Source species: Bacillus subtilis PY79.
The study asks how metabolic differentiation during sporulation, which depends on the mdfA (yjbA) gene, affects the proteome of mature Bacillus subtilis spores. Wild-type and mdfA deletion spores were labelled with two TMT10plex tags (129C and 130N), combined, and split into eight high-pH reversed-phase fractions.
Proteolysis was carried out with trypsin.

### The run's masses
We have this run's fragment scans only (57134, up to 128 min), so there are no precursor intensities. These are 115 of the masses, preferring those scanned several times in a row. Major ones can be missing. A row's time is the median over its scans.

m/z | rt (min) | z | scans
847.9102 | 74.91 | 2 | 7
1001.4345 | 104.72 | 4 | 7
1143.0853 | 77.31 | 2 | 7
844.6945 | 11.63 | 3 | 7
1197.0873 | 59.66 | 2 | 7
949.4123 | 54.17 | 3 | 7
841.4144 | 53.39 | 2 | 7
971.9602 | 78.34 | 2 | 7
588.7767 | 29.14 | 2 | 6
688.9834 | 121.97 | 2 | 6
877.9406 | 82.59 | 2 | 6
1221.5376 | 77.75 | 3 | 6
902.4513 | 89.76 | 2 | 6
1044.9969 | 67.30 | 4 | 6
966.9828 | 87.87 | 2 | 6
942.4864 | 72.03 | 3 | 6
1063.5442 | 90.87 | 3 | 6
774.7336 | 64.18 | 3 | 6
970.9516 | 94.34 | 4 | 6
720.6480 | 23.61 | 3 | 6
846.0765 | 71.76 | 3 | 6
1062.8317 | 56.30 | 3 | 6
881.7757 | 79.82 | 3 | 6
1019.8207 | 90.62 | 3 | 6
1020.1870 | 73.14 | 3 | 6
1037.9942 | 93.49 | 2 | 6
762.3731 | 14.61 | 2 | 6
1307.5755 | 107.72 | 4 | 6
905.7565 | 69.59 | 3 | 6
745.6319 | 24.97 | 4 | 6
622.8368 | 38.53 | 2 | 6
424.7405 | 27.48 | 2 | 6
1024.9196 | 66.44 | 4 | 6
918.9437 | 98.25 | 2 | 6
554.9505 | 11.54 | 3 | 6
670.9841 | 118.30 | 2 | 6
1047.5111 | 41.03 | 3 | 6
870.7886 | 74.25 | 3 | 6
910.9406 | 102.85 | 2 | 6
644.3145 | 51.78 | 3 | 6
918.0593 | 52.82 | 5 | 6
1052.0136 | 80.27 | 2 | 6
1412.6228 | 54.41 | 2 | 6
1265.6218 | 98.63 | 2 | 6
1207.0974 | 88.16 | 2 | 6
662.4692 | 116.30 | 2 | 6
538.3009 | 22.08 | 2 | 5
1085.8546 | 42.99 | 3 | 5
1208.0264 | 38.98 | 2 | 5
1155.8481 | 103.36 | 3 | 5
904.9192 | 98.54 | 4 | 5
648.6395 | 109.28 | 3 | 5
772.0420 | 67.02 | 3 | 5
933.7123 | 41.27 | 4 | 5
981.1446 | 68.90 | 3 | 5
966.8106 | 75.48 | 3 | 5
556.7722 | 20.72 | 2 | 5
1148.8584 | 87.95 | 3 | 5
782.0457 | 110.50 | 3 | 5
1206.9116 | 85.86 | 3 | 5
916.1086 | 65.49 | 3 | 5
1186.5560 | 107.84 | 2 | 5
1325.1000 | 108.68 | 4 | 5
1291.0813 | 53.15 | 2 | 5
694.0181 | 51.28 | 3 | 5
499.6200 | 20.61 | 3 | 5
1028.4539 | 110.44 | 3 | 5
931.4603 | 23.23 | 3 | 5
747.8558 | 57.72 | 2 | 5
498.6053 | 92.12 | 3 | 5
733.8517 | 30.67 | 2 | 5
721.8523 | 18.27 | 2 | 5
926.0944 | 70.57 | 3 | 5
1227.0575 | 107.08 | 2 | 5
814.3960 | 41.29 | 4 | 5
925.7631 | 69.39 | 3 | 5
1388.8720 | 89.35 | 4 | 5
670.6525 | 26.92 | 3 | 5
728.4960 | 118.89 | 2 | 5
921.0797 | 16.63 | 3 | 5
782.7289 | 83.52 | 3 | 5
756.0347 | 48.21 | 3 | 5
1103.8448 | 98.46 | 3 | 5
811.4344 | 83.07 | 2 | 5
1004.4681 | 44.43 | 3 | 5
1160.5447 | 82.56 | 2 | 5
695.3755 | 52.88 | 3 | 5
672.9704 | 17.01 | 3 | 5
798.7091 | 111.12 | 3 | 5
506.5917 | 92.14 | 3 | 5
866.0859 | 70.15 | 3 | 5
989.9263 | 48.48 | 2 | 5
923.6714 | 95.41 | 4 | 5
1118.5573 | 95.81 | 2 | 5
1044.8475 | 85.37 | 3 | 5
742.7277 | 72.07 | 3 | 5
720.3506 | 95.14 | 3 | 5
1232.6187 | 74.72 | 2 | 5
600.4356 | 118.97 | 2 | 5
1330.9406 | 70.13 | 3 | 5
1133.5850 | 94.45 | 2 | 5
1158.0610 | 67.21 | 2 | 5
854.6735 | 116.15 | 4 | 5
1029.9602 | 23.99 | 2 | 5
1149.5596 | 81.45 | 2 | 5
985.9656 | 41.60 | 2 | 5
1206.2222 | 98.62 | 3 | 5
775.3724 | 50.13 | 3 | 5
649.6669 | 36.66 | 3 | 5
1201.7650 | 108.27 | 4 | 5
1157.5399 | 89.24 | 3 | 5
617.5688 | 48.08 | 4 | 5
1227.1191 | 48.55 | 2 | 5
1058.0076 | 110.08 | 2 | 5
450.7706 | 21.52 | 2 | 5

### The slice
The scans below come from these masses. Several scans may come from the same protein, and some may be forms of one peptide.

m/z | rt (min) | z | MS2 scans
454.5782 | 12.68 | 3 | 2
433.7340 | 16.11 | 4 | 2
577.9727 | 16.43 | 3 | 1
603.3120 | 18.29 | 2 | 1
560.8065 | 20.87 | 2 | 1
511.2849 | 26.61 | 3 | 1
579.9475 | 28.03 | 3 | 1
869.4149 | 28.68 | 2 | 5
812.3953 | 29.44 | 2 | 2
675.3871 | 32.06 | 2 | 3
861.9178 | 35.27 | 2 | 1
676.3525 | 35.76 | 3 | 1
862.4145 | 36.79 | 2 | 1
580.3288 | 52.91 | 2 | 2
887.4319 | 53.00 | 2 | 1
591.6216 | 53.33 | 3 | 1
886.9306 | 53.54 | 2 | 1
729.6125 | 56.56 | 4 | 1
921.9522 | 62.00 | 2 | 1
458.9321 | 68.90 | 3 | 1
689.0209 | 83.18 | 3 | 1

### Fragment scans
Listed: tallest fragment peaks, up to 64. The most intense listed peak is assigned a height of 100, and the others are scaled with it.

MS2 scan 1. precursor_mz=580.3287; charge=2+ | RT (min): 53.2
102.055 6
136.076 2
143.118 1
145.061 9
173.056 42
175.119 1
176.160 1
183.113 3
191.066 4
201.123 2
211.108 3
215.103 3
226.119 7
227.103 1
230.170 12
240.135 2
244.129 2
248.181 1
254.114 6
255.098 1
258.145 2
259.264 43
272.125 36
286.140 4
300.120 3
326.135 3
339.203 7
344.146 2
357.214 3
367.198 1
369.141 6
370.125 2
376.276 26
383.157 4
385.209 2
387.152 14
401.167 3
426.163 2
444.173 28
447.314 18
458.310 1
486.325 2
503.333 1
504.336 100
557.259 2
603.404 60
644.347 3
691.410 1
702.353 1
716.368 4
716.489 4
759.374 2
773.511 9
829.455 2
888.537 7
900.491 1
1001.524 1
Call: no peptide assigned

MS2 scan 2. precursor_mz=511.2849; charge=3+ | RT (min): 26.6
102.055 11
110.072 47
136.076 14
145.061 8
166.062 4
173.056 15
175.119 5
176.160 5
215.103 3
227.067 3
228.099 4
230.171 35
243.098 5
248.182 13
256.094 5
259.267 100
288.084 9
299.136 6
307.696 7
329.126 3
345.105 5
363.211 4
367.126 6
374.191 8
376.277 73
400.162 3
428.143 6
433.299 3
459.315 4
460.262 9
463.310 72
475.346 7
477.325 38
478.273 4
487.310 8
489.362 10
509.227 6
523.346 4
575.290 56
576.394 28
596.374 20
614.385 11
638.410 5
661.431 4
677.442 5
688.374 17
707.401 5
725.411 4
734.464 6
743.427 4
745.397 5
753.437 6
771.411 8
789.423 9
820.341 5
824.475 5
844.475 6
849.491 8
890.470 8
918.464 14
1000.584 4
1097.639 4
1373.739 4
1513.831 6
Call: (tmt)-TEN(deam)ITEHTK(tmt) [99%]
Protein: Bifunctional protein FolD (folD, P54382)
Peak identities: 376.28 [y1+], 575.29 [b3+], 110.07 [Imm-H], 477.33 [y2+], 230.17 [whole tag], 596.37 [y3-H2O+], 688.37 [b4+], 918.46 [b6+], 102.06 [Imm-E], 614.39 [y3+], 789.42 [b5+], 460.26 [b2+], 771.41 [b5-H2O+], 890.47 [a6+], 307.70 [y3++], 844.48 [y5+], 725.41 [y4-H2O+], 459.32 [y2-H2O+], 363.21 [y4-H2O++], 743.43 [y4+]

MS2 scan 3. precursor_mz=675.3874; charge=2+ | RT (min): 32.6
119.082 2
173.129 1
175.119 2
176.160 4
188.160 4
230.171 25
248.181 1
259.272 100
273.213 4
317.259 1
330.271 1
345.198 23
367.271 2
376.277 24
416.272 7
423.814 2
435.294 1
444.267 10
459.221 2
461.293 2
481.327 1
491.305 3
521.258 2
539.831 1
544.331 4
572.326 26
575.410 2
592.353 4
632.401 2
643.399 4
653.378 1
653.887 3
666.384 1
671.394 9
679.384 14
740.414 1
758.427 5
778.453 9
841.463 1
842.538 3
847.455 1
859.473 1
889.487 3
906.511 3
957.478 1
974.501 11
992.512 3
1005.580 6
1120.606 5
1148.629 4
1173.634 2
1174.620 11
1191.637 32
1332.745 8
Call: (tmt)-DVQVSTDK(tmt) [99%]
Protein: Sporulation cortex protein CoxA (coxA, P94446)
Peak identities: 572.33 [b3+], 230.17 [whole tag], 376.28 [y1+], 345.20 [b1+], 679.38 [y4+], 974.50 [b7+], 444.27 [b2+], 671.39 [b4+], 778.45 [y5+], 416.27 [a2+], 1005.58 [y7+], 758.43 [b5+], 544.33 [a3+], 592.35 [y3+], 643.40 [a4+], 491.31 [y2+], 906.51 [y6+], 889.49 [y6-NH3+], 841.46 [b6-H2O+], 666.38 [precursor-H2O++], 859.47 [b6+], 653.38 [b4-H2O+], 740.41 [b5-H2O+], 957.48 [b7-NH3+]

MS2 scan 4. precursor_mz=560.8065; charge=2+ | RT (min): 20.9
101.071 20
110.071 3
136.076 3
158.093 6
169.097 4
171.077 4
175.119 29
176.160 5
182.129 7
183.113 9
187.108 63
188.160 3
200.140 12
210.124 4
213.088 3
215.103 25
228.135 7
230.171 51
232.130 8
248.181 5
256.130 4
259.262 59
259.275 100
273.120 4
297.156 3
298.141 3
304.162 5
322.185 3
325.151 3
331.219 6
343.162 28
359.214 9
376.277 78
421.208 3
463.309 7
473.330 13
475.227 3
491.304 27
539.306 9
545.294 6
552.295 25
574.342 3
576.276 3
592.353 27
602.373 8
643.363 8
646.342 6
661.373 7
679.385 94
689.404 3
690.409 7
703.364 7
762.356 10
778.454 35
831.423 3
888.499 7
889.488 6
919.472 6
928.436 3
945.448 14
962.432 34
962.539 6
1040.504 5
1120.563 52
Compared with scan 3, the neutral mass is about 229.16 Da lighter. Shared peaks include scan 3's y1+, y2+, y3+, y4+ and y5+. Shifted by that mass: that scan's b2+ to 215.10, b3+ to 343.16.
Call: DVQVSTDK(tmt) [99%]
Protein: Sporulation cortex protein CoxA (coxA, P94446)
Peak identities: 679.39 [y4+], 376.28 [y1+], 187.11 [a2+], 230.17 [whole tag], 778.45 [y5+], 343.16 [b3+], 491.30 [y2+], 592.35 [y3+], 215.10 [b2+], 552.30 [precursor-NH3++], 101.07 [Imm-Q], 200.14 [int VQ-CO], 888.50 [y6-H2O+], 228.14 [int VQ], 661.37 [y4-H2O+], 889.49 [y6-NH3+], 574.34 [y3-H2O+], 325.15 [b3-H2O+]

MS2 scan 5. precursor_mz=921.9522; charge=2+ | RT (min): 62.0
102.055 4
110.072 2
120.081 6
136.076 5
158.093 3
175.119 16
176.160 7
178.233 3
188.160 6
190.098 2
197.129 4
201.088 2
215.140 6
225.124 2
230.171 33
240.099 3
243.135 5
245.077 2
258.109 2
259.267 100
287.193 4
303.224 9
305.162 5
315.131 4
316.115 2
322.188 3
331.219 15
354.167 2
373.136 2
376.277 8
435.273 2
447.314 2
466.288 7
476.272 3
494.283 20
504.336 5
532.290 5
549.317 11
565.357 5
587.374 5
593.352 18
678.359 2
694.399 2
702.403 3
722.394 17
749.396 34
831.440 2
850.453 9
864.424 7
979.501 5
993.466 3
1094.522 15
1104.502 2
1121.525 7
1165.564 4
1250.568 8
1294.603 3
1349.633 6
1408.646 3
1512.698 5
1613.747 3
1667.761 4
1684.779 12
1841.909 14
Call: (tmt)-TYVEQEDAENLFR [99%]
Protein: Prephenate dehydrogenase (tyrA, A3F3G2)
Peak identities: 749.40 [y6+], 230.17 [whole tag], 494.28 [b2+], 593.35 [b3+], 722.39 [b4+], 175.12 [y1+], 1094.52 [b7+], 331.22 [b1+], 549.32 [y4+], 850.45 [b5+], 303.22 [a1+], 1250.57 [y10+], 1121.53 [y9+], 864.42 [y7+], 466.29 [a2+], 1349.63 [y11+], 120.08 [Imm-F], 1512.70 [y12+], 305.16 [y2-NH3+], 565.36 [a3+], 136.08 [Imm-Y], 532.29 [y4-NH3+], 979.50 [b6+], 102.06 [Imm-E], 315.13 [int AEN], 1165.56 [b8+], 158.09 [y1-NH3+], 240.10 [int EQ-H2O], 322.19 [y2+], 1294.60 [b9+], 476.27 [b2-H2O+], 993.47 [y8+], 1408.65 [b10+], 435.27 [y3+], 201.09 [int AE], 316.12 [int EDA], 258.11 [int EQ], 1104.50 [y9-NH3+], 373.14 [int QED], 678.36 [y5+], 694.40 [a4+], 245.08 [int ED]

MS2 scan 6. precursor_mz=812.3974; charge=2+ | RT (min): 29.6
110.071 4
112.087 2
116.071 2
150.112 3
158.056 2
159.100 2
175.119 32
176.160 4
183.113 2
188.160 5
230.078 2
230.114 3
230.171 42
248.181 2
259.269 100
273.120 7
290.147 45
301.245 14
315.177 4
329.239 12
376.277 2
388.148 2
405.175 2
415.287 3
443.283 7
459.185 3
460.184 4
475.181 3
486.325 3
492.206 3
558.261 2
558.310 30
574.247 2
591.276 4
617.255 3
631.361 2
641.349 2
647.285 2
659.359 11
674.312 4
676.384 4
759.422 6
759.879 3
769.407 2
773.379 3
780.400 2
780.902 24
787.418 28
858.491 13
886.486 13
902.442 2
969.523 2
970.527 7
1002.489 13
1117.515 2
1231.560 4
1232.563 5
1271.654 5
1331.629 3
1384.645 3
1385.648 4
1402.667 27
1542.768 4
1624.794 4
Call: (tmt)-VNDTQVM(ox)VSDDR [99%]
Protein: Sporulation cortex protein CoxA (coxA, P94446)
Peak identities: 290.15 [y2+], 230.17 [whole tag], 175.12 [y1+], 558.31 [b3+], 787.42 [b5+], 301.25 [a1+], 1002.49 [y9-CH4SO+], 858.49 [a6+], 886.49 [b6+], 329.24 [b1+], 659.36 [b4+], 273.12 [y2-NH3+], 443.28 [b2+], 759.42 [a5+], 1232.56 [y11-CH4SO+ iso1], 1231.56 [y11-CH4SO+], 591.28 [y5+], 674.31 [y6-CH4SO+], 475.18 [y4-NH3+], 459.19 [int NDTQ], 773.38 [y7-CH4SO+], 492.21 [y4+], 415.29 [a2+], 641.35 [b4-H2O+], 969.52 [b7-CH4SO+], 769.41 [b5-H2O+], 631.36 [a4+], 388.15 [y3-NH3+], 1117.52 [y10-CH4SO+], 112.09 [Imm-R-NH3], 574.25 [y5-NH3+], 405.18 [y3+], 780.40 [precursor-CH4SO++]

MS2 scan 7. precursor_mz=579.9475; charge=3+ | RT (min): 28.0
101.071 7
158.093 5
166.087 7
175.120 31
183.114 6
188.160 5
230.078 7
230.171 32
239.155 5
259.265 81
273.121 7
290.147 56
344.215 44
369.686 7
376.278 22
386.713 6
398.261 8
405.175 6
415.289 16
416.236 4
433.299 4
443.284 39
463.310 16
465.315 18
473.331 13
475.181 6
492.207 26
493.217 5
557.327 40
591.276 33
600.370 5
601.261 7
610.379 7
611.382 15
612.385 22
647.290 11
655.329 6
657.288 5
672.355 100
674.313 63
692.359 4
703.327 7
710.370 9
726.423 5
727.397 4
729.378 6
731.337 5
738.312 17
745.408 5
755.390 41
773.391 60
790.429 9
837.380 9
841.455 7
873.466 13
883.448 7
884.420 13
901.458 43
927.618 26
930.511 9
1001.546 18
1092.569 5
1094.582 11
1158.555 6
Compared with scan 6, this peptide measures about 114.04 Da heavier. The peaks in common include scan 6's y1+, y2+, y3+, y4+ and y5+. Shifted by that mass: scan 6's b1+ to 443.28 (b2+ here), b2+ to 557.33 (b3+ here), b3+ to 672.36 (b4+ here), b5+ to 901.46 (b6+ here).
Call: (tmt)-NVNDTQVM(ox)VSDDR [99%]
Protein: Sporulation cortex protein CoxA (coxA, P94446)
Peak identities: 672.36 [b4+], 674.31 [y6-CH4SO+], 290.15 [y2+], 344.22 [b1+], 901.46 [b6+], 755.39 [b5-H2O+], 557.33 [b3+], 443.28 [b2+], 591.28 [y5+], 230.17 [whole tag], 175.12 [y1+], 492.21 [y4+], 738.31 [y6+], 415.29 [a2+], 873.47 [a6+], 837.38 [y7+], 273.12 [y2-NH3+], 883.45 [b6-H2O+], 101.07 [Imm-Q], 230.08 [int ND], 475.18 [y4-NH3+], 405.18 [y3+], 655.33 [b4-NH3+], 158.09 [y1-NH3+]

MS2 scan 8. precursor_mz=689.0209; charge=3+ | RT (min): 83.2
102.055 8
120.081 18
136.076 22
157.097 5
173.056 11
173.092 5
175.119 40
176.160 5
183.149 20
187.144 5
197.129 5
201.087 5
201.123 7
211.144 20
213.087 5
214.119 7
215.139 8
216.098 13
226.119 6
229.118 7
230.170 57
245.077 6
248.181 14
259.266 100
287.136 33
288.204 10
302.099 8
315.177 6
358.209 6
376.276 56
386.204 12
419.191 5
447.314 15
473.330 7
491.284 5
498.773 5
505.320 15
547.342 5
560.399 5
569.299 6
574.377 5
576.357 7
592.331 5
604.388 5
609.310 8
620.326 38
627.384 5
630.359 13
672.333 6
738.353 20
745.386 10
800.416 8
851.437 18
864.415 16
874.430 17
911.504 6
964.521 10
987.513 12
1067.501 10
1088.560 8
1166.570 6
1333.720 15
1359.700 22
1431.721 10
Call: (tmt)-FNEPM(ox)LTIEDAAAEIR [99%]
Protein: Energy-coupling factor transporter ATP-binding protein EcfA2 (ecfAB, P70970)
Peak identities: 230.17 [whole tag], 175.12 [y1+], 620.33 [b3+], 120.08 [Imm-F], 874.43 [y8+], 864.42 [b5+], 630.36 [y6+], 987.51 [y9+], 745.39 [y7+], 288.20 [y2+], 102.06 [Imm-E], 800.42 [b5-CH4SO+], 1088.56 [y10+], 214.12 [int AAA], 592.33 [a3+], 491.28 [b2+]

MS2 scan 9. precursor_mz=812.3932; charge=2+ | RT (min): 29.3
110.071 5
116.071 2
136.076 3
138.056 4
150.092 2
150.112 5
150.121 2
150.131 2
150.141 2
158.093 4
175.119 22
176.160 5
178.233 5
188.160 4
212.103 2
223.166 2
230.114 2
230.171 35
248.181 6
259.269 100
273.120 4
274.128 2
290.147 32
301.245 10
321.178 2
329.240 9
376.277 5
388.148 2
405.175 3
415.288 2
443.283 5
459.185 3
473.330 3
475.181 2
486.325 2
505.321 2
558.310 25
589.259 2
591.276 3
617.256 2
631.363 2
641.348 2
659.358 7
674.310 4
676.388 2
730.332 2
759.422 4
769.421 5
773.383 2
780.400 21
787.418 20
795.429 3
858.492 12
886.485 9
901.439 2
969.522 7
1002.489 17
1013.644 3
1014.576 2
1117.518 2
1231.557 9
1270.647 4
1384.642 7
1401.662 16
Same precursor as scan 6 and at about the same time. Shared peaks include scan 6's b3+, b4+, b5+, b6+, y1+, y2+, y3+ and y5+.
Call: (tmt)-VNDTQVM(ox)VSDDR [99%]
Protein: Sporulation cortex protein CoxA (coxA, P94446)
Peak identities: 230.17 [whole tag], 290.15 [y2+], 558.31 [b3+], 175.12 [y1+], 780.40 [precursor-CH4SO++], 787.42 [b5+], 1002.49 [y9-CH4SO+], 858.49 [a6+], 301.25 [a1+], 886.49 [b6+], 1231.56 [y11-CH4SO+], 329.24 [b1+], 659.36 [b4+], 969.52 [b7-CH4SO+], 443.28 [b2+], 158.09 [y1-NH3+], 674.31 [y6-CH4SO+], 273.12 [y2-NH3+], 759.42 [a5+], 1270.65 [b10-CH4SO+], 459.19 [int NDTQ], 405.18 [y3+], 591.28 [y5+], 641.35 [b4-H2O+], 773.38 [y7-CH4SO+], 475.18 [y4-NH3+], 415.29 [a2+], 901.44 [y8-CH4SO+], 1117.52 [y10-CH4SO+], 631.36 [a4+], 388.15 [y3-NH3+]

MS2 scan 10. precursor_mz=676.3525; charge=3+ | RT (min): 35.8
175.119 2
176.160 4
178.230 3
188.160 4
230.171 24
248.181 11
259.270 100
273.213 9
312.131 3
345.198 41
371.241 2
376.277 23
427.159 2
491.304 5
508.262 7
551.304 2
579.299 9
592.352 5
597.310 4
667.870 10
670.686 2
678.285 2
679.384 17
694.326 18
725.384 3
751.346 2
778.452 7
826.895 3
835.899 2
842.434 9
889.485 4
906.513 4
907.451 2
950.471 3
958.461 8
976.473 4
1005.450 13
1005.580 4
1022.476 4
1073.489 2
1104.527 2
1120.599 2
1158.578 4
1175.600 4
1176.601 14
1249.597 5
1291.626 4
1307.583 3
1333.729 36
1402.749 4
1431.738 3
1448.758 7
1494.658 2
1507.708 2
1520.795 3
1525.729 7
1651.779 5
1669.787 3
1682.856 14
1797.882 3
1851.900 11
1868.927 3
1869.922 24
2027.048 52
Relative to scan 3, the neutral mass is about 677.28 Da heavier. The peaks in common include scan 3's y1+, y2+, y3+, y4+, y5+, y6+ and y7+. Moved by the same mass: that scan's b1+ to 1022.48 (b7+ here), b3+ to 1249.60 (b9+ here), b7+ to 1651.78 (b13+ here).
Call: (tmt)-N(deam)YAN(deam)GRDVQVSTDK(tmt) [99%]
Protein: Sporulation cortex protein CoxA (coxA, P94446)
Peak identities: 2027.05 [precursor+], 345.20 [b1+], 1333.73 [y10+], 230.17 [whole tag], 376.28 [y1+], 694.33 [b4+], 679.38 [y4+], 1682.86 [y13+], 1005.45 [b7-NH3+], 579.30 [b3+], 778.45 [y5+], 1448.76 [y11+], 508.26 [b2+], 1249.60 [b9+], 1651.78 [b13+], 592.35 [y3+], 491.30 [y2+], 1022.48 [b7+], 1005.58 [y7+], 906.51 [y6+], 889.49 [y6-NH3+], 1431.74 [y11-NH3+], 551.30 [a3+], 751.35 [b5+], 1104.53 [b8-NH3+], 907.45 [b6+], 1120.60 [y8+], 670.69 [precursor-NH3+++]

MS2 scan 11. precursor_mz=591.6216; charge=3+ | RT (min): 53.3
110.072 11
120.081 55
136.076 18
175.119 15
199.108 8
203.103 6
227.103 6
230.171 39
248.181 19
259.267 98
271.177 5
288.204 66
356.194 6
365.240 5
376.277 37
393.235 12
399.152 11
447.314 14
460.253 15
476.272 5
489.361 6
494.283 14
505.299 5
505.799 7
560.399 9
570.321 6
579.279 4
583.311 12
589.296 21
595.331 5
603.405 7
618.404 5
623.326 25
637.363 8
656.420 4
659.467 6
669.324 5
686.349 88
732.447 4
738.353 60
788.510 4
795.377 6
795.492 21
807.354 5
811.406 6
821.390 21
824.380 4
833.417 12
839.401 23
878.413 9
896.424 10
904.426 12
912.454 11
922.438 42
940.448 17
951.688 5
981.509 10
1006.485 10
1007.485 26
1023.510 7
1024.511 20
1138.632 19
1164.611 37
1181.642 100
Call: (tmt)-YTEDTTFPEGDLR [99%]
Protein: Aldo-keto reductase IolS (iolS, P46336)
Peak identities: 686.35 [y6+], 288.20 [y2+], 738.35 [b4+], 120.08 [Imm-F], 922.44 [b6-H2O+], 230.17 [whole tag], 623.33 [b3+], 839.40 [b5+], 589.30 [y5+], 821.39 [b5-H2O+], 136.08 [Imm-Y], 940.45 [b6+], 175.12 [y1+], 460.25 [y4+], 494.28 [b2+], 393.24 [b1+], 833.42 [y7+], 912.45 [a6+], 399.15 [int PEGD], 199.11 [int PE-CO], 811.41 [a5+], 203.10 [int TT], 227.10 [int PE], 669.32 [y6-NH3+], 595.33 [a3+], 271.18 [y2-NH3+], 365.24 [a1+], 476.27 [b2-H2O+]

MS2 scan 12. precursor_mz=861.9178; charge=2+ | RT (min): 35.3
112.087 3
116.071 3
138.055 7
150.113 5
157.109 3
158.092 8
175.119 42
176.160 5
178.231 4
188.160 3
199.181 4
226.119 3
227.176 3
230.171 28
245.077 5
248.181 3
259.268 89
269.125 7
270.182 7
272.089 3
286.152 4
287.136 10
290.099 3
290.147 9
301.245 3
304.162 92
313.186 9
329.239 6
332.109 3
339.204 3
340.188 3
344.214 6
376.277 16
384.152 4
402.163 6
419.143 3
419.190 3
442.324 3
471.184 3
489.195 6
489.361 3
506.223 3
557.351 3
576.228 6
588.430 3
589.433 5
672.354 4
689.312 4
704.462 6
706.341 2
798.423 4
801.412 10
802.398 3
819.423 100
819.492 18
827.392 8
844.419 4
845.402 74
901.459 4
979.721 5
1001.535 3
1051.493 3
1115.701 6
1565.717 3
Call: (tmt)-NVNDTQVMVSDDR at M+1 [45%]
Protein: Sporulation cortex protein CoxA (coxA, P94446), if the peptide is right
Peak identities: 175.12 [y1+], 230.17 [whole tag], 290.15 [y2+], 158.09 [y1-NH3+], 344.21 [b1+], 672.35 [b4+], 901.46 [b6+], 112.09 [Imm-R-NH3], 157.11 [y1-H2O+]

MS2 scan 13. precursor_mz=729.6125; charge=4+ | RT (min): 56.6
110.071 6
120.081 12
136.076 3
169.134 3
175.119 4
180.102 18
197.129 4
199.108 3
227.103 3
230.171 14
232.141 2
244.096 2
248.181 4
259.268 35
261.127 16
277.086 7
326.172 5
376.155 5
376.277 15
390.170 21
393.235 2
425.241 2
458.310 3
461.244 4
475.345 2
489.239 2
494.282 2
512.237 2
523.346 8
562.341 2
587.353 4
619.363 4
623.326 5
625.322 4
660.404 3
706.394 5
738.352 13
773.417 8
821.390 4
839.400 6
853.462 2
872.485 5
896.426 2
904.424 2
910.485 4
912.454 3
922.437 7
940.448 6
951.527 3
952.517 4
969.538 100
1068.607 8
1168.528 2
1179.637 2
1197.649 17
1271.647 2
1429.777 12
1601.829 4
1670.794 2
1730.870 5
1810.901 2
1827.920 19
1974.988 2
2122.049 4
Call: (tmt)-YTEDTTFPEGDLRNEQEHFK(tmt) at M+1 [99%]
Protein: Aldo-keto reductase IolS (iolS, P46336)
Peak identities: 1827.92 [y13+], 376.28 [y1+], 230.17 [whole tag], 738.35 [b4+], 120.08 [Imm-F], 1429.78 [y9+], 523.35 [y2+], 922.44 [b6-H2O+], 839.40 [b5+], 940.45 [b6+], 110.07 [Imm-H], 706.39 [y9-H2O++], 623.33 [b3+], 1730.87 [y12+], 1601.83 [y11+], 821.39 [b5-H2O+], 912.45 [a6+], 660.40 [y3+], 136.08 [Imm-Y], 494.28 [b2+], 512.24 [int PEGDL], 1974.99 [y14+], 1810.90 [y13-NH3+], 393.24 [b1+]

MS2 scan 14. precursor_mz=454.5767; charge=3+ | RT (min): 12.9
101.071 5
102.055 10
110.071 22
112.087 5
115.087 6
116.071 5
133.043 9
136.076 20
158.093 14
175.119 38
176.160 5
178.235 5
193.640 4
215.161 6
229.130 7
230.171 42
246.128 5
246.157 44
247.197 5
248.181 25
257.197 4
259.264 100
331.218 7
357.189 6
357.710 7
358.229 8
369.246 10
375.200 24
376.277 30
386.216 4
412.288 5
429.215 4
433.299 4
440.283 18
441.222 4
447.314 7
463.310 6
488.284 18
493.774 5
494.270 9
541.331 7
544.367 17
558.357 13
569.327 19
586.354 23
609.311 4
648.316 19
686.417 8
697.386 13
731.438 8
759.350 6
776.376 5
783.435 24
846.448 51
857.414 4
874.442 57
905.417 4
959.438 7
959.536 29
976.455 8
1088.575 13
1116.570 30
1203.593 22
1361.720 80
Call: (tmt)-RAEQC(cam)IEAR [99%]
Protein: Prephenate dehydrogenase (tyrA, A3F3G2)
Peak identities: 1361.72 [precursor+], 874.44 [b5+], 846.45 [a5+], 246.16 [y2+], 230.17 [whole tag], 175.12 [y1+], 1116.57 [b7+], 375.20 [y3+], 586.35 [b3+], 648.32 [y5+], 569.33 [b3-NH3+], 488.28 [y4+], 440.28 [b2-NH3+], 158.09 [y1-NH3+], 697.39 [b4-NH3+], 558.36 [a3+], 1088.58 [a7+], 102.06 [Imm-E], 133.04 [Imm-C(cam)], 494.27 [b6++], 976.46 [y8+], 357.71 [b4++], 229.13 [y2-NH3+], 759.35 [y6-NH3+], 357.19 [y3-H2O+], 112.09 [Imm-R-NH3], 101.07 [Imm-Q], 776.38 [y6+], 857.41 [b5-NH3+], 905.42 [y7+], 193.64 [b1++], 429.22 [b5-NH3++]

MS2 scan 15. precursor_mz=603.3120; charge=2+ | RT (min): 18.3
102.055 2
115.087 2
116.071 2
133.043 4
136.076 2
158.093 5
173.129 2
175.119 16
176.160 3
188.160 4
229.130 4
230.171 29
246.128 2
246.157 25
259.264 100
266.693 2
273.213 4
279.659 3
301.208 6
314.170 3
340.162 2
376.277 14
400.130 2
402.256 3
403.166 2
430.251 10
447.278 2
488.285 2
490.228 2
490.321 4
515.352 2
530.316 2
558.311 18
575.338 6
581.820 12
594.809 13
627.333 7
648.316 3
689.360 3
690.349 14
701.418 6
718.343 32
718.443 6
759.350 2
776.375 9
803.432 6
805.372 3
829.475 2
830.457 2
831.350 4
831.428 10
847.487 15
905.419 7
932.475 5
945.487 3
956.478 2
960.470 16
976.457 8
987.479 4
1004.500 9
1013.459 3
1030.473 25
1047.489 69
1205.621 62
Compared with scan 14, this peptide measures about 156.10 Da lighter. The peaks in common include that scan's y1+, y2+, y4+, y5+, y6+ and y7+. Moved by the same mass: scan 14's b3+ to 430.25 (b2+ here), b5+ to 718.34 (b4+ here), b7+ to 960.47 (b6+ here).
Call: (tmt)-AEQC(cam)IEAR [99%]
Protein: Prephenate dehydrogenase (tyrA, A3F3G2)
Peak identities: 1205.62 [precursor+], 718.34 [b4+], 230.17 [whole tag], 246.16 [y2+], 558.31 [b3+], 175.12 [y1+], 960.47 [b6+], 690.35 [a4+], 430.25 [b2+], 831.43 [b5+], 776.38 [y6+], 905.42 [y7+], 803.43 [a5+], 301.21 [b1+], 932.48 [a6+], 158.09 [y1-NH3+], 273.21 [a1+], 229.13 [y2-NH3+], 133.04 [Imm-C(cam)], 402.26 [a2+], 648.32 [y5+], 314.17 [int IEA], 530.32 [a3+], 759.35 [y6-NH3+], 488.29 [y4+], 102.06 [Imm-E], 403.17 [int C(cam)IE]

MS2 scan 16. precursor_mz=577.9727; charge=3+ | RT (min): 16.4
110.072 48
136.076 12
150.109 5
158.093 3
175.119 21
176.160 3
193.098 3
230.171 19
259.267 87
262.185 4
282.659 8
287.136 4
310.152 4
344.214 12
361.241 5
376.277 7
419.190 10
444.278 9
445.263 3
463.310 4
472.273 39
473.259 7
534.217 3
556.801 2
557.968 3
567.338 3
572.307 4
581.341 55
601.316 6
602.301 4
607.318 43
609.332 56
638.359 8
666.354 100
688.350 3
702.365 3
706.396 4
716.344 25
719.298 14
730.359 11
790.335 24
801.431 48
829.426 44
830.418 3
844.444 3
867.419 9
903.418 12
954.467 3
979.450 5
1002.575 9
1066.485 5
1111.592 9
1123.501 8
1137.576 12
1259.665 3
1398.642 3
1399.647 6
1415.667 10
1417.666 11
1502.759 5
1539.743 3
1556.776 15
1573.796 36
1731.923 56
Call: (tmt)-NEQEHFK(tmt)GER [90%]
Protein: Aldo-keto reductase IolS (iolS, P46336)
Peak identities: 1731.92 [precursor+], 110.07 [Imm-H], 175.12 [y1+], 230.17 [whole tag], 344.21 [b1+], 730.36 [b4+], 867.42 [b5+], 1002.58 [y6+], 473.26 [b2+], 601.32 [b3+], 572.31 [precursor-NH3+++], 287.14 [y2-NH3+], 702.37 [a4+], 158.09 [y1-NH3+], 1259.67 [y8+], 445.26 [a2+]
Likely interfering peptide: (tmt)-NQHGYLAGQDDER (3+), giving 419.19 [y3+], 472.27 [b2+], 534.22 [y4+], 609.33 [b3+], 666.35 [b4+], 719.30 [y6+], 790.34 [y7+], 903.42 [y8+], 1066.49 [y9+], 1123.50 [y10+]

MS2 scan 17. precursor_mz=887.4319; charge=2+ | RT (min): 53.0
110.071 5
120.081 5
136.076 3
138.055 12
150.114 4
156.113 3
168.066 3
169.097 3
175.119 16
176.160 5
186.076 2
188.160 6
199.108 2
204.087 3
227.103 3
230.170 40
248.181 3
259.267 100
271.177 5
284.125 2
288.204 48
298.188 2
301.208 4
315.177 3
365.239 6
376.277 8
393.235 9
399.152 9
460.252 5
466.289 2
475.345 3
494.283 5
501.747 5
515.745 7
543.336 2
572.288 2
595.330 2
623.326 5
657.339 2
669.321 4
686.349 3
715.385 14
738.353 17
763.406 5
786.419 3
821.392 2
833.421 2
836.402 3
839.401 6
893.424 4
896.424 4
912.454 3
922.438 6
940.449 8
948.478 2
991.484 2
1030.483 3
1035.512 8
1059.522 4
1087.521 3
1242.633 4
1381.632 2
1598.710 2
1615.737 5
Call: (tmt)-YTEDTTFPEGDLR at M+1 [99%]
Protein: Aldo-keto reductase IolS (iolS, P46336)
Peak identities: 288.20 [y2+], 230.17 [whole tag], 738.35 [b4+], 175.12 [y1+], 393.24 [b1+], 399.15 [int PEGD], 1035.51 [y9+], 940.45 [b6+], 365.24 [a1+], 839.40 [b5+], 922.44 [b6-H2O+], 271.18 [y2-NH3+], 120.08 [Imm-F], 623.33 [b3+], 460.25 [y4+], 494.28 [b2+], 1059.52 [a7+], 669.32 [y6-NH3+], 136.08 [Imm-Y], 912.45 [a6+], 1087.52 [b7+], 686.35 [y6+], 284.13 [int PEG], 821.39 [b5-H2O+], 595.33 [a3+], 833.42 [y7+], 466.29 [a2+]

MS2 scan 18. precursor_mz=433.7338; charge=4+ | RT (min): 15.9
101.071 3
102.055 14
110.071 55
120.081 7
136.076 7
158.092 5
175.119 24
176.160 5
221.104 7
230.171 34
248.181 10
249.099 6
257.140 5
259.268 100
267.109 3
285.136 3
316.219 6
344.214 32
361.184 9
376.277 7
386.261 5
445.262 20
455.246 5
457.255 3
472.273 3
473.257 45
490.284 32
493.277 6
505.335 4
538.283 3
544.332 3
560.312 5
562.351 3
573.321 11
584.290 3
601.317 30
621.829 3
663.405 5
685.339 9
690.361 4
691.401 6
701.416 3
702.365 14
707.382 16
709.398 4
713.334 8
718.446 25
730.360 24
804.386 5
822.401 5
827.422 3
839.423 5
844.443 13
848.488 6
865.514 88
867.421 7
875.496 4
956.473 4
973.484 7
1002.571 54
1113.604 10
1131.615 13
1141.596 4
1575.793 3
Same neutral mass as scan 16, at another charge. The peaks in common include scan 16's b1+, b2+, b3+, b4+, b5+, y1+ and y6+.
Call: (tmt)-NEQEHFK(tmt)GER [99%]
Protein: Aldo-keto reductase IolS (iolS, P46336)
Peak identities: 865.51 [y5+], 110.07 [Imm-H], 1002.57 [y6+], 473.26 [b2+], 230.17 [whole tag], 344.21 [b1+], 601.32 [b3+], 718.45 [y4+], 175.12 [y1+], 730.36 [b4+], 445.26 [a2+], 702.37 [a4+], 102.06 [Imm-E], 1131.62 [y7+], 573.32 [a3+], 1113.60 [y7-H2O+], 361.18 [y3+], 713.33 [b4-NH3+], 120.08 [Imm-F], 867.42 [b5+], 316.22 [a1+], 848.49 [y5-NH3+], 249.10 [int EH-H2O], 493.28 [y6-NH3++], 691.40 [int FK(tmt)GE], 839.42 [a5+], 455.25 [b2-H2O+], 257.14 [int HF-CO], 158.09 [y1-NH3+], 505.34 [int FK(tmt)], 285.14 [int HF], 544.33 [int K(tmt)GE], 621.83 [y8-NH3++], 267.11 [int EH], 101.07 [Imm-Q], 584.29 [b3-NH3+], 701.42 [y4-NH3+]

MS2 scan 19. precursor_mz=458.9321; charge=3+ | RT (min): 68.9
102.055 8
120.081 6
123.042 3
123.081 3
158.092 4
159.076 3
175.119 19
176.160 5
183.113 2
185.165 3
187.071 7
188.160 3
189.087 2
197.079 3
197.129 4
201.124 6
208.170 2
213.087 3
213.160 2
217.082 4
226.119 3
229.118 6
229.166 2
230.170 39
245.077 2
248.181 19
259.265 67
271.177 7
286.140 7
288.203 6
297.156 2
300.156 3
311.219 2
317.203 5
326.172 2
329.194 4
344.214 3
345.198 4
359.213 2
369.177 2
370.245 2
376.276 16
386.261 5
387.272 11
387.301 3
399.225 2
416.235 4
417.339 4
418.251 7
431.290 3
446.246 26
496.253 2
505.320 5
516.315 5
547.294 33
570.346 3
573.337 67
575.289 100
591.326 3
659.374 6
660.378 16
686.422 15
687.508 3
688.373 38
Call: (tmt)-SEELIGEVLR at M+1 [99%]
Protein: Aldo-keto reductase IolS (iolS, P46336)
Peak identities: 575.29 [b3+], 573.34 [y5+], 230.17 [whole tag], 688.37 [b4+], 547.29 [a3+], 446.25 [b2+], 175.12 [y1+], 660.38 [a4+], 686.42 [y6+], 387.27 [y3+], 102.06 [Imm-E], 418.25 [a2+], 271.18 [y2-NH3+], 286.14 [int GEV], 187.07 [int GE], 229.12 [int EV], 201.12 [int EV-CO], 288.20 [y2+], 317.20 [b1+], 516.32 [y4+], 158.09 [y1-NH3+], 300.16 [int IGE], 185.17 [int VL-CO], 159.08 [int GE-CO], 370.25 [y3-NH3+], 399.23 [int IGEV], 213.16 [int VL]

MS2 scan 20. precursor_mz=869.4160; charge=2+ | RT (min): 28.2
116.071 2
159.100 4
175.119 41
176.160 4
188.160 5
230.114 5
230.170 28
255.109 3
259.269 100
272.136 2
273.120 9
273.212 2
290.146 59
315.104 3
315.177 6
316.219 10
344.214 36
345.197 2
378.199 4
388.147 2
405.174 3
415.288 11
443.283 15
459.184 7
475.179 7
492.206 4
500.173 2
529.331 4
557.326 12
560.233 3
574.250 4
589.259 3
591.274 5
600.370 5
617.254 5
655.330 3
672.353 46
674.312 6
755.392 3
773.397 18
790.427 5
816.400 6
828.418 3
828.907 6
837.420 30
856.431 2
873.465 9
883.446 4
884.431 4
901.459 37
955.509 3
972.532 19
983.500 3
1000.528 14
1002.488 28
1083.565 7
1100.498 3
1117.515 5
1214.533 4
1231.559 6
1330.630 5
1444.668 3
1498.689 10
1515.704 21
Same neutral mass as scan 7, at another charge and at about the same time. The peaks in common include scan 7's b3+, b4+, b6+, y1+, y2+, y3+, y4+ and y5+.
Call: (tmt)-NVNDTQVM(ox)VSDDR [99%]
Protein: Sporulation cortex protein CoxA (coxA, P94446)
Peak identities: 290.15 [y2+], 672.35 [b4+], 175.12 [y1+], 901.46 [b6+], 344.21 [b1+], 837.42 [precursor-CH4SO++], 1002.49 [y9-CH4SO+], 230.17 [whole tag], 972.53 [a7+], 773.40 [b5+], 443.28 [b2+], 1000.53 [b7+], 557.33 [b3+], 415.29 [a2+], 316.22 [a1+], 873.47 [a6+], 273.12 [y2-NH3+], 475.18 [y4-NH3+], 1083.57 [b8-CH4SO+], 459.18 [int NDTQ], 674.31 [y6-CH4SO+], 1231.56 [y11-CH4SO+], 1330.63 [y12-CH4SO+], 1117.52 [y10-CH4SO+], 230.11 [int TQ], 591.27 [y5+], 492.21 [y4+], 884.43 [b6-NH3+], 574.25 [y5-NH3+], 883.45 [b6-H2O+], 529.33 [a3+], 405.17 [y3+], 755.39 [b5-H2O+], 655.33 [b4-NH3+], 983.50 [b7-NH3+], 388.15 [y3-NH3+], 272.14 [y2-H2O+]

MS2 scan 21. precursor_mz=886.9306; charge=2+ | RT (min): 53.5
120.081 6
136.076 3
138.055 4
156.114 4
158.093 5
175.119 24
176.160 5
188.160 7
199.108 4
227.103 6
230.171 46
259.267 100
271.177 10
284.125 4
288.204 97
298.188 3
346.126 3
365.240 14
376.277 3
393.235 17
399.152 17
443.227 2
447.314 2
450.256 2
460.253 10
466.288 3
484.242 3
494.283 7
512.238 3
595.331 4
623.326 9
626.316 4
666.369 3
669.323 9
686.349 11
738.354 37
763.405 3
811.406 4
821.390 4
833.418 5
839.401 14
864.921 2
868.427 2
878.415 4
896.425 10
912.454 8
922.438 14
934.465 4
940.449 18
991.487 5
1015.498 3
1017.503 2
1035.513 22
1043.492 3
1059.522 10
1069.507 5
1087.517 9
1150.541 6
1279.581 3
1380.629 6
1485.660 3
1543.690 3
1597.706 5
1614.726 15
The same neutral mass as scan 11, at another charge and at about the same time. The peaks in common include scan 11's b4+, b5+, b6+, y1+, y2+, y4+, y6+ and y7+.
Call: (tmt)-YTEDTTFPEGDLR [99%]
Protein: Aldo-keto reductase IolS (iolS, P46336)
Peak identities: 288.20 [y2+], 230.17 [whole tag], 738.35 [b4+], 175.12 [y1+], 1035.51 [y9+], 940.45 [b6+], 393.24 [b1+], 399.15 [int PEGD], 839.40 [b5+], 365.24 [a1+], 922.44 [b6-H2O+], 686.35 [y6+], 271.18 [y2-NH3+], 460.25 [y4+], 1059.52 [a7+], 1087.52 [b7+], 669.32 [y6-NH3+], 623.33 [b3+], 912.45 [a6+], 494.28 [b2+], 1380.63 [y12+], 1150.54 [y10+], 120.08 [Imm-F], 227.10 [int PE], 158.09 [y1-NH3+], 833.42 [y7+], 1069.51 [b7-H2O+], 934.47 [y8+], 595.33 [a3+], 284.13 [int PEG], 811.41 [a5+], 821.39 [b5-H2O+], 199.11 [int PE-CO], 878.42 [precursor-NH3++], 1279.58 [y11+], 1485.66 [b11+], 346.13 [int TED], 512.24 [int PEGDL], 466.29 [a2+], 136.08 [Imm-Y], 443.23 [y4-NH3+], 1017.50 [y9-H2O+]

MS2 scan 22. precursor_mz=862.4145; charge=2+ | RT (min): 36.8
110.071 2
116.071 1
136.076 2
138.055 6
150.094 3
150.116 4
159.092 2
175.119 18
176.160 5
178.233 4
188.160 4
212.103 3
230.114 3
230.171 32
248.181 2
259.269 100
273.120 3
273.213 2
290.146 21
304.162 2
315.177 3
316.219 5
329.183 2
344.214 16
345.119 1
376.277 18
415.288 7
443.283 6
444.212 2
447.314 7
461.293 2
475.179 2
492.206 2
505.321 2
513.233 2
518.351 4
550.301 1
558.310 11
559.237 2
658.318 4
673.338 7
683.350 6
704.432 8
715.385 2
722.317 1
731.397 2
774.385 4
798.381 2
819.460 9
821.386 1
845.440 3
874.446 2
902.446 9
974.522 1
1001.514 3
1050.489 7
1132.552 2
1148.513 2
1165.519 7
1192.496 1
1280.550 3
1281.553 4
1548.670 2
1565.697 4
Call: (tmt)-NVN(deam)DTQVMVSDDR at M+1 [90%]
Protein: Sporulation cortex protein CoxA (coxA, P94446)
Peak identities: 230.17 [whole tag], 290.15 [y2+], 175.12 [y1+], 344.21 [b1+], 558.31 [b3+], 902.45 [b6+], 1165.52 [y10+], 1050.49 [y9+], 673.34 [b4+], 415.29 [a2+], 443.28 [b2+], 316.22 [a1+], 774.39 [b5+], 1281.55 [y11+ iso1], 1280.55 [y11+], 273.12 [y2-NH3+], 1001.51 [b7+], 1132.55 [b8+], 475.18 [y4-NH3+], 492.21 [y4+], 444.21 [int DTQV], 874.45 [a6+], 329.18 [int TQV], 722.32 [y6+], 821.39 [y7+]

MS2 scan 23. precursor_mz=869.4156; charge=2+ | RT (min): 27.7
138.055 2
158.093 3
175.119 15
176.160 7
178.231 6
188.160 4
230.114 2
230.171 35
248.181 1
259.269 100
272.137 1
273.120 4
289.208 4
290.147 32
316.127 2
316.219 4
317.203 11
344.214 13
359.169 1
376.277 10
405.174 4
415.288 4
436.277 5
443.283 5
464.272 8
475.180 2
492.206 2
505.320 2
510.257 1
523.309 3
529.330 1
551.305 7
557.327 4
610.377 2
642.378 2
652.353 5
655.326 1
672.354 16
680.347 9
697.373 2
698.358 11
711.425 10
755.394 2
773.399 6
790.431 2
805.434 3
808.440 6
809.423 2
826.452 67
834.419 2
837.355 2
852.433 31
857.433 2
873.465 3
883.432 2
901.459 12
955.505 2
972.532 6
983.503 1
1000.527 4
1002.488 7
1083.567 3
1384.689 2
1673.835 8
Same precursor as scan 20. The peaks in common include that scan's b4+, b5+, b6+, b7+, y1+, y2+, y3+ and y4+.
Call: (tmt)-NVNDTQVM(ox)VSDDR [99%]
Protein: Sporulation cortex protein CoxA (coxA, P94446)
Peak identities: 230.17 [whole tag], 290.15 [y2+], 672.35 [b4+], 175.12 [y1+], 344.21 [b1+], 901.46 [b6+], 1002.49 [y9-CH4SO+], 972.53 [a7+], 773.40 [b5+], 443.28 [b2+], 1000.53 [b7+], 415.29 [a2+], 273.12 [y2-NH3+], 405.17 [y3+], 557.33 [b3+], 316.22 [a1+], 1083.57 [b8-CH4SO+], 873.47 [a6+], 158.09 [y1-NH3+], 475.18 [y4-NH3+], 1384.69 [b11-CH4SO+], 492.21 [y4+], 755.39 [b5-H2O+], 529.33 [a3+], 272.14 [y2-H2O+], 983.50 [b7-NH3+], 655.33 [b4-NH3+]

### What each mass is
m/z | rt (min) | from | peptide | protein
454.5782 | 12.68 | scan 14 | (tmt)-RAEQC(cam)IEAR | tyrA
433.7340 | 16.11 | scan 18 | (tmt)-NEQEHFK(tmt)GER | iolS
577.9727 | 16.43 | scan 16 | (tmt)-NEQEHFK(tmt)GER | iolS
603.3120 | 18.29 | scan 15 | (tmt)-AEQC(cam)IEAR | tyrA
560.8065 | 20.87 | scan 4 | DVQVSTDK(tmt) | coxA
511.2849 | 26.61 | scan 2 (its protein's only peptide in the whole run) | (tmt)-TEN(deam)ITEHTK(tmt) | folD (rests on one peptide)
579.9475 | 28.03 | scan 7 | (tmt)-NVNDTQVM(ox)VSDDR | coxA
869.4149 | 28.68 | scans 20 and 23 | (tmt)-NVNDTQVM(ox)VSDDR | coxA
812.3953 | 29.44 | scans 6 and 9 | (tmt)-VNDTQVM(ox)VSDDR | coxA
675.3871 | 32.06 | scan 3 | (tmt)-DVQVSTDK(tmt) | coxA
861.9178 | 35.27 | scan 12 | (tmt)-NVNDTQVMVSDDR at M+1 (only a guess) | coxA, if the peptide is right
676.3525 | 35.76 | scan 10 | (tmt)-N(deam)YAN(deam)GRDVQVSTDK(tmt) | coxA
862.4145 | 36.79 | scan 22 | (tmt)-NVN(deam)DTQVMVSDDR at M+1 | coxA
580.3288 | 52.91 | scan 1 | unassigned | -
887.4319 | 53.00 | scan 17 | (tmt)-YTEDTTFPEGDLR at M+1 | iolS
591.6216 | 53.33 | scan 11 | (tmt)-YTEDTTFPEGDLR | iolS
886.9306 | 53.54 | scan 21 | (tmt)-YTEDTTFPEGDLR | iolS
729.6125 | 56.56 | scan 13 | (tmt)-YTEDTTFPEGDLRNEQEHFK(tmt) at M+1 | iolS
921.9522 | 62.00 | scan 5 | (tmt)-TYVEQEDAENLFR | tyrA
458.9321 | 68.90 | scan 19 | (tmt)-SEELIGEVLR at M+1 | iolS
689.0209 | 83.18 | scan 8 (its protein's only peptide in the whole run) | (tmt)-FNEPM(ox)LTIEDAAAEIR | ecfAB (rests on one peptide)

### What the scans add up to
- Scans 3, 4, 6, 7, 9, 10, 20, 22 and 23: 4 peptides of Sporulation cortex protein CoxA (coxA, P94446). These scans cover residues 136-148 and 173-186 of its 198 residues. Scan 12 may belong here too.
- Scans 5, 14 and 15: 3 peptides of Prephenate dehydrogenase (tyrA, A3F3G2). These scans cover residues 263-275 and 354-362 of its 371 residues.
- Scans 11, 13, 16, 17, 18, 19 and 21: 4 peptides of Aldo-keto reductase IolS (iolS, P46336). These scans cover residues 63-72 and 215-237 of its 310 residues.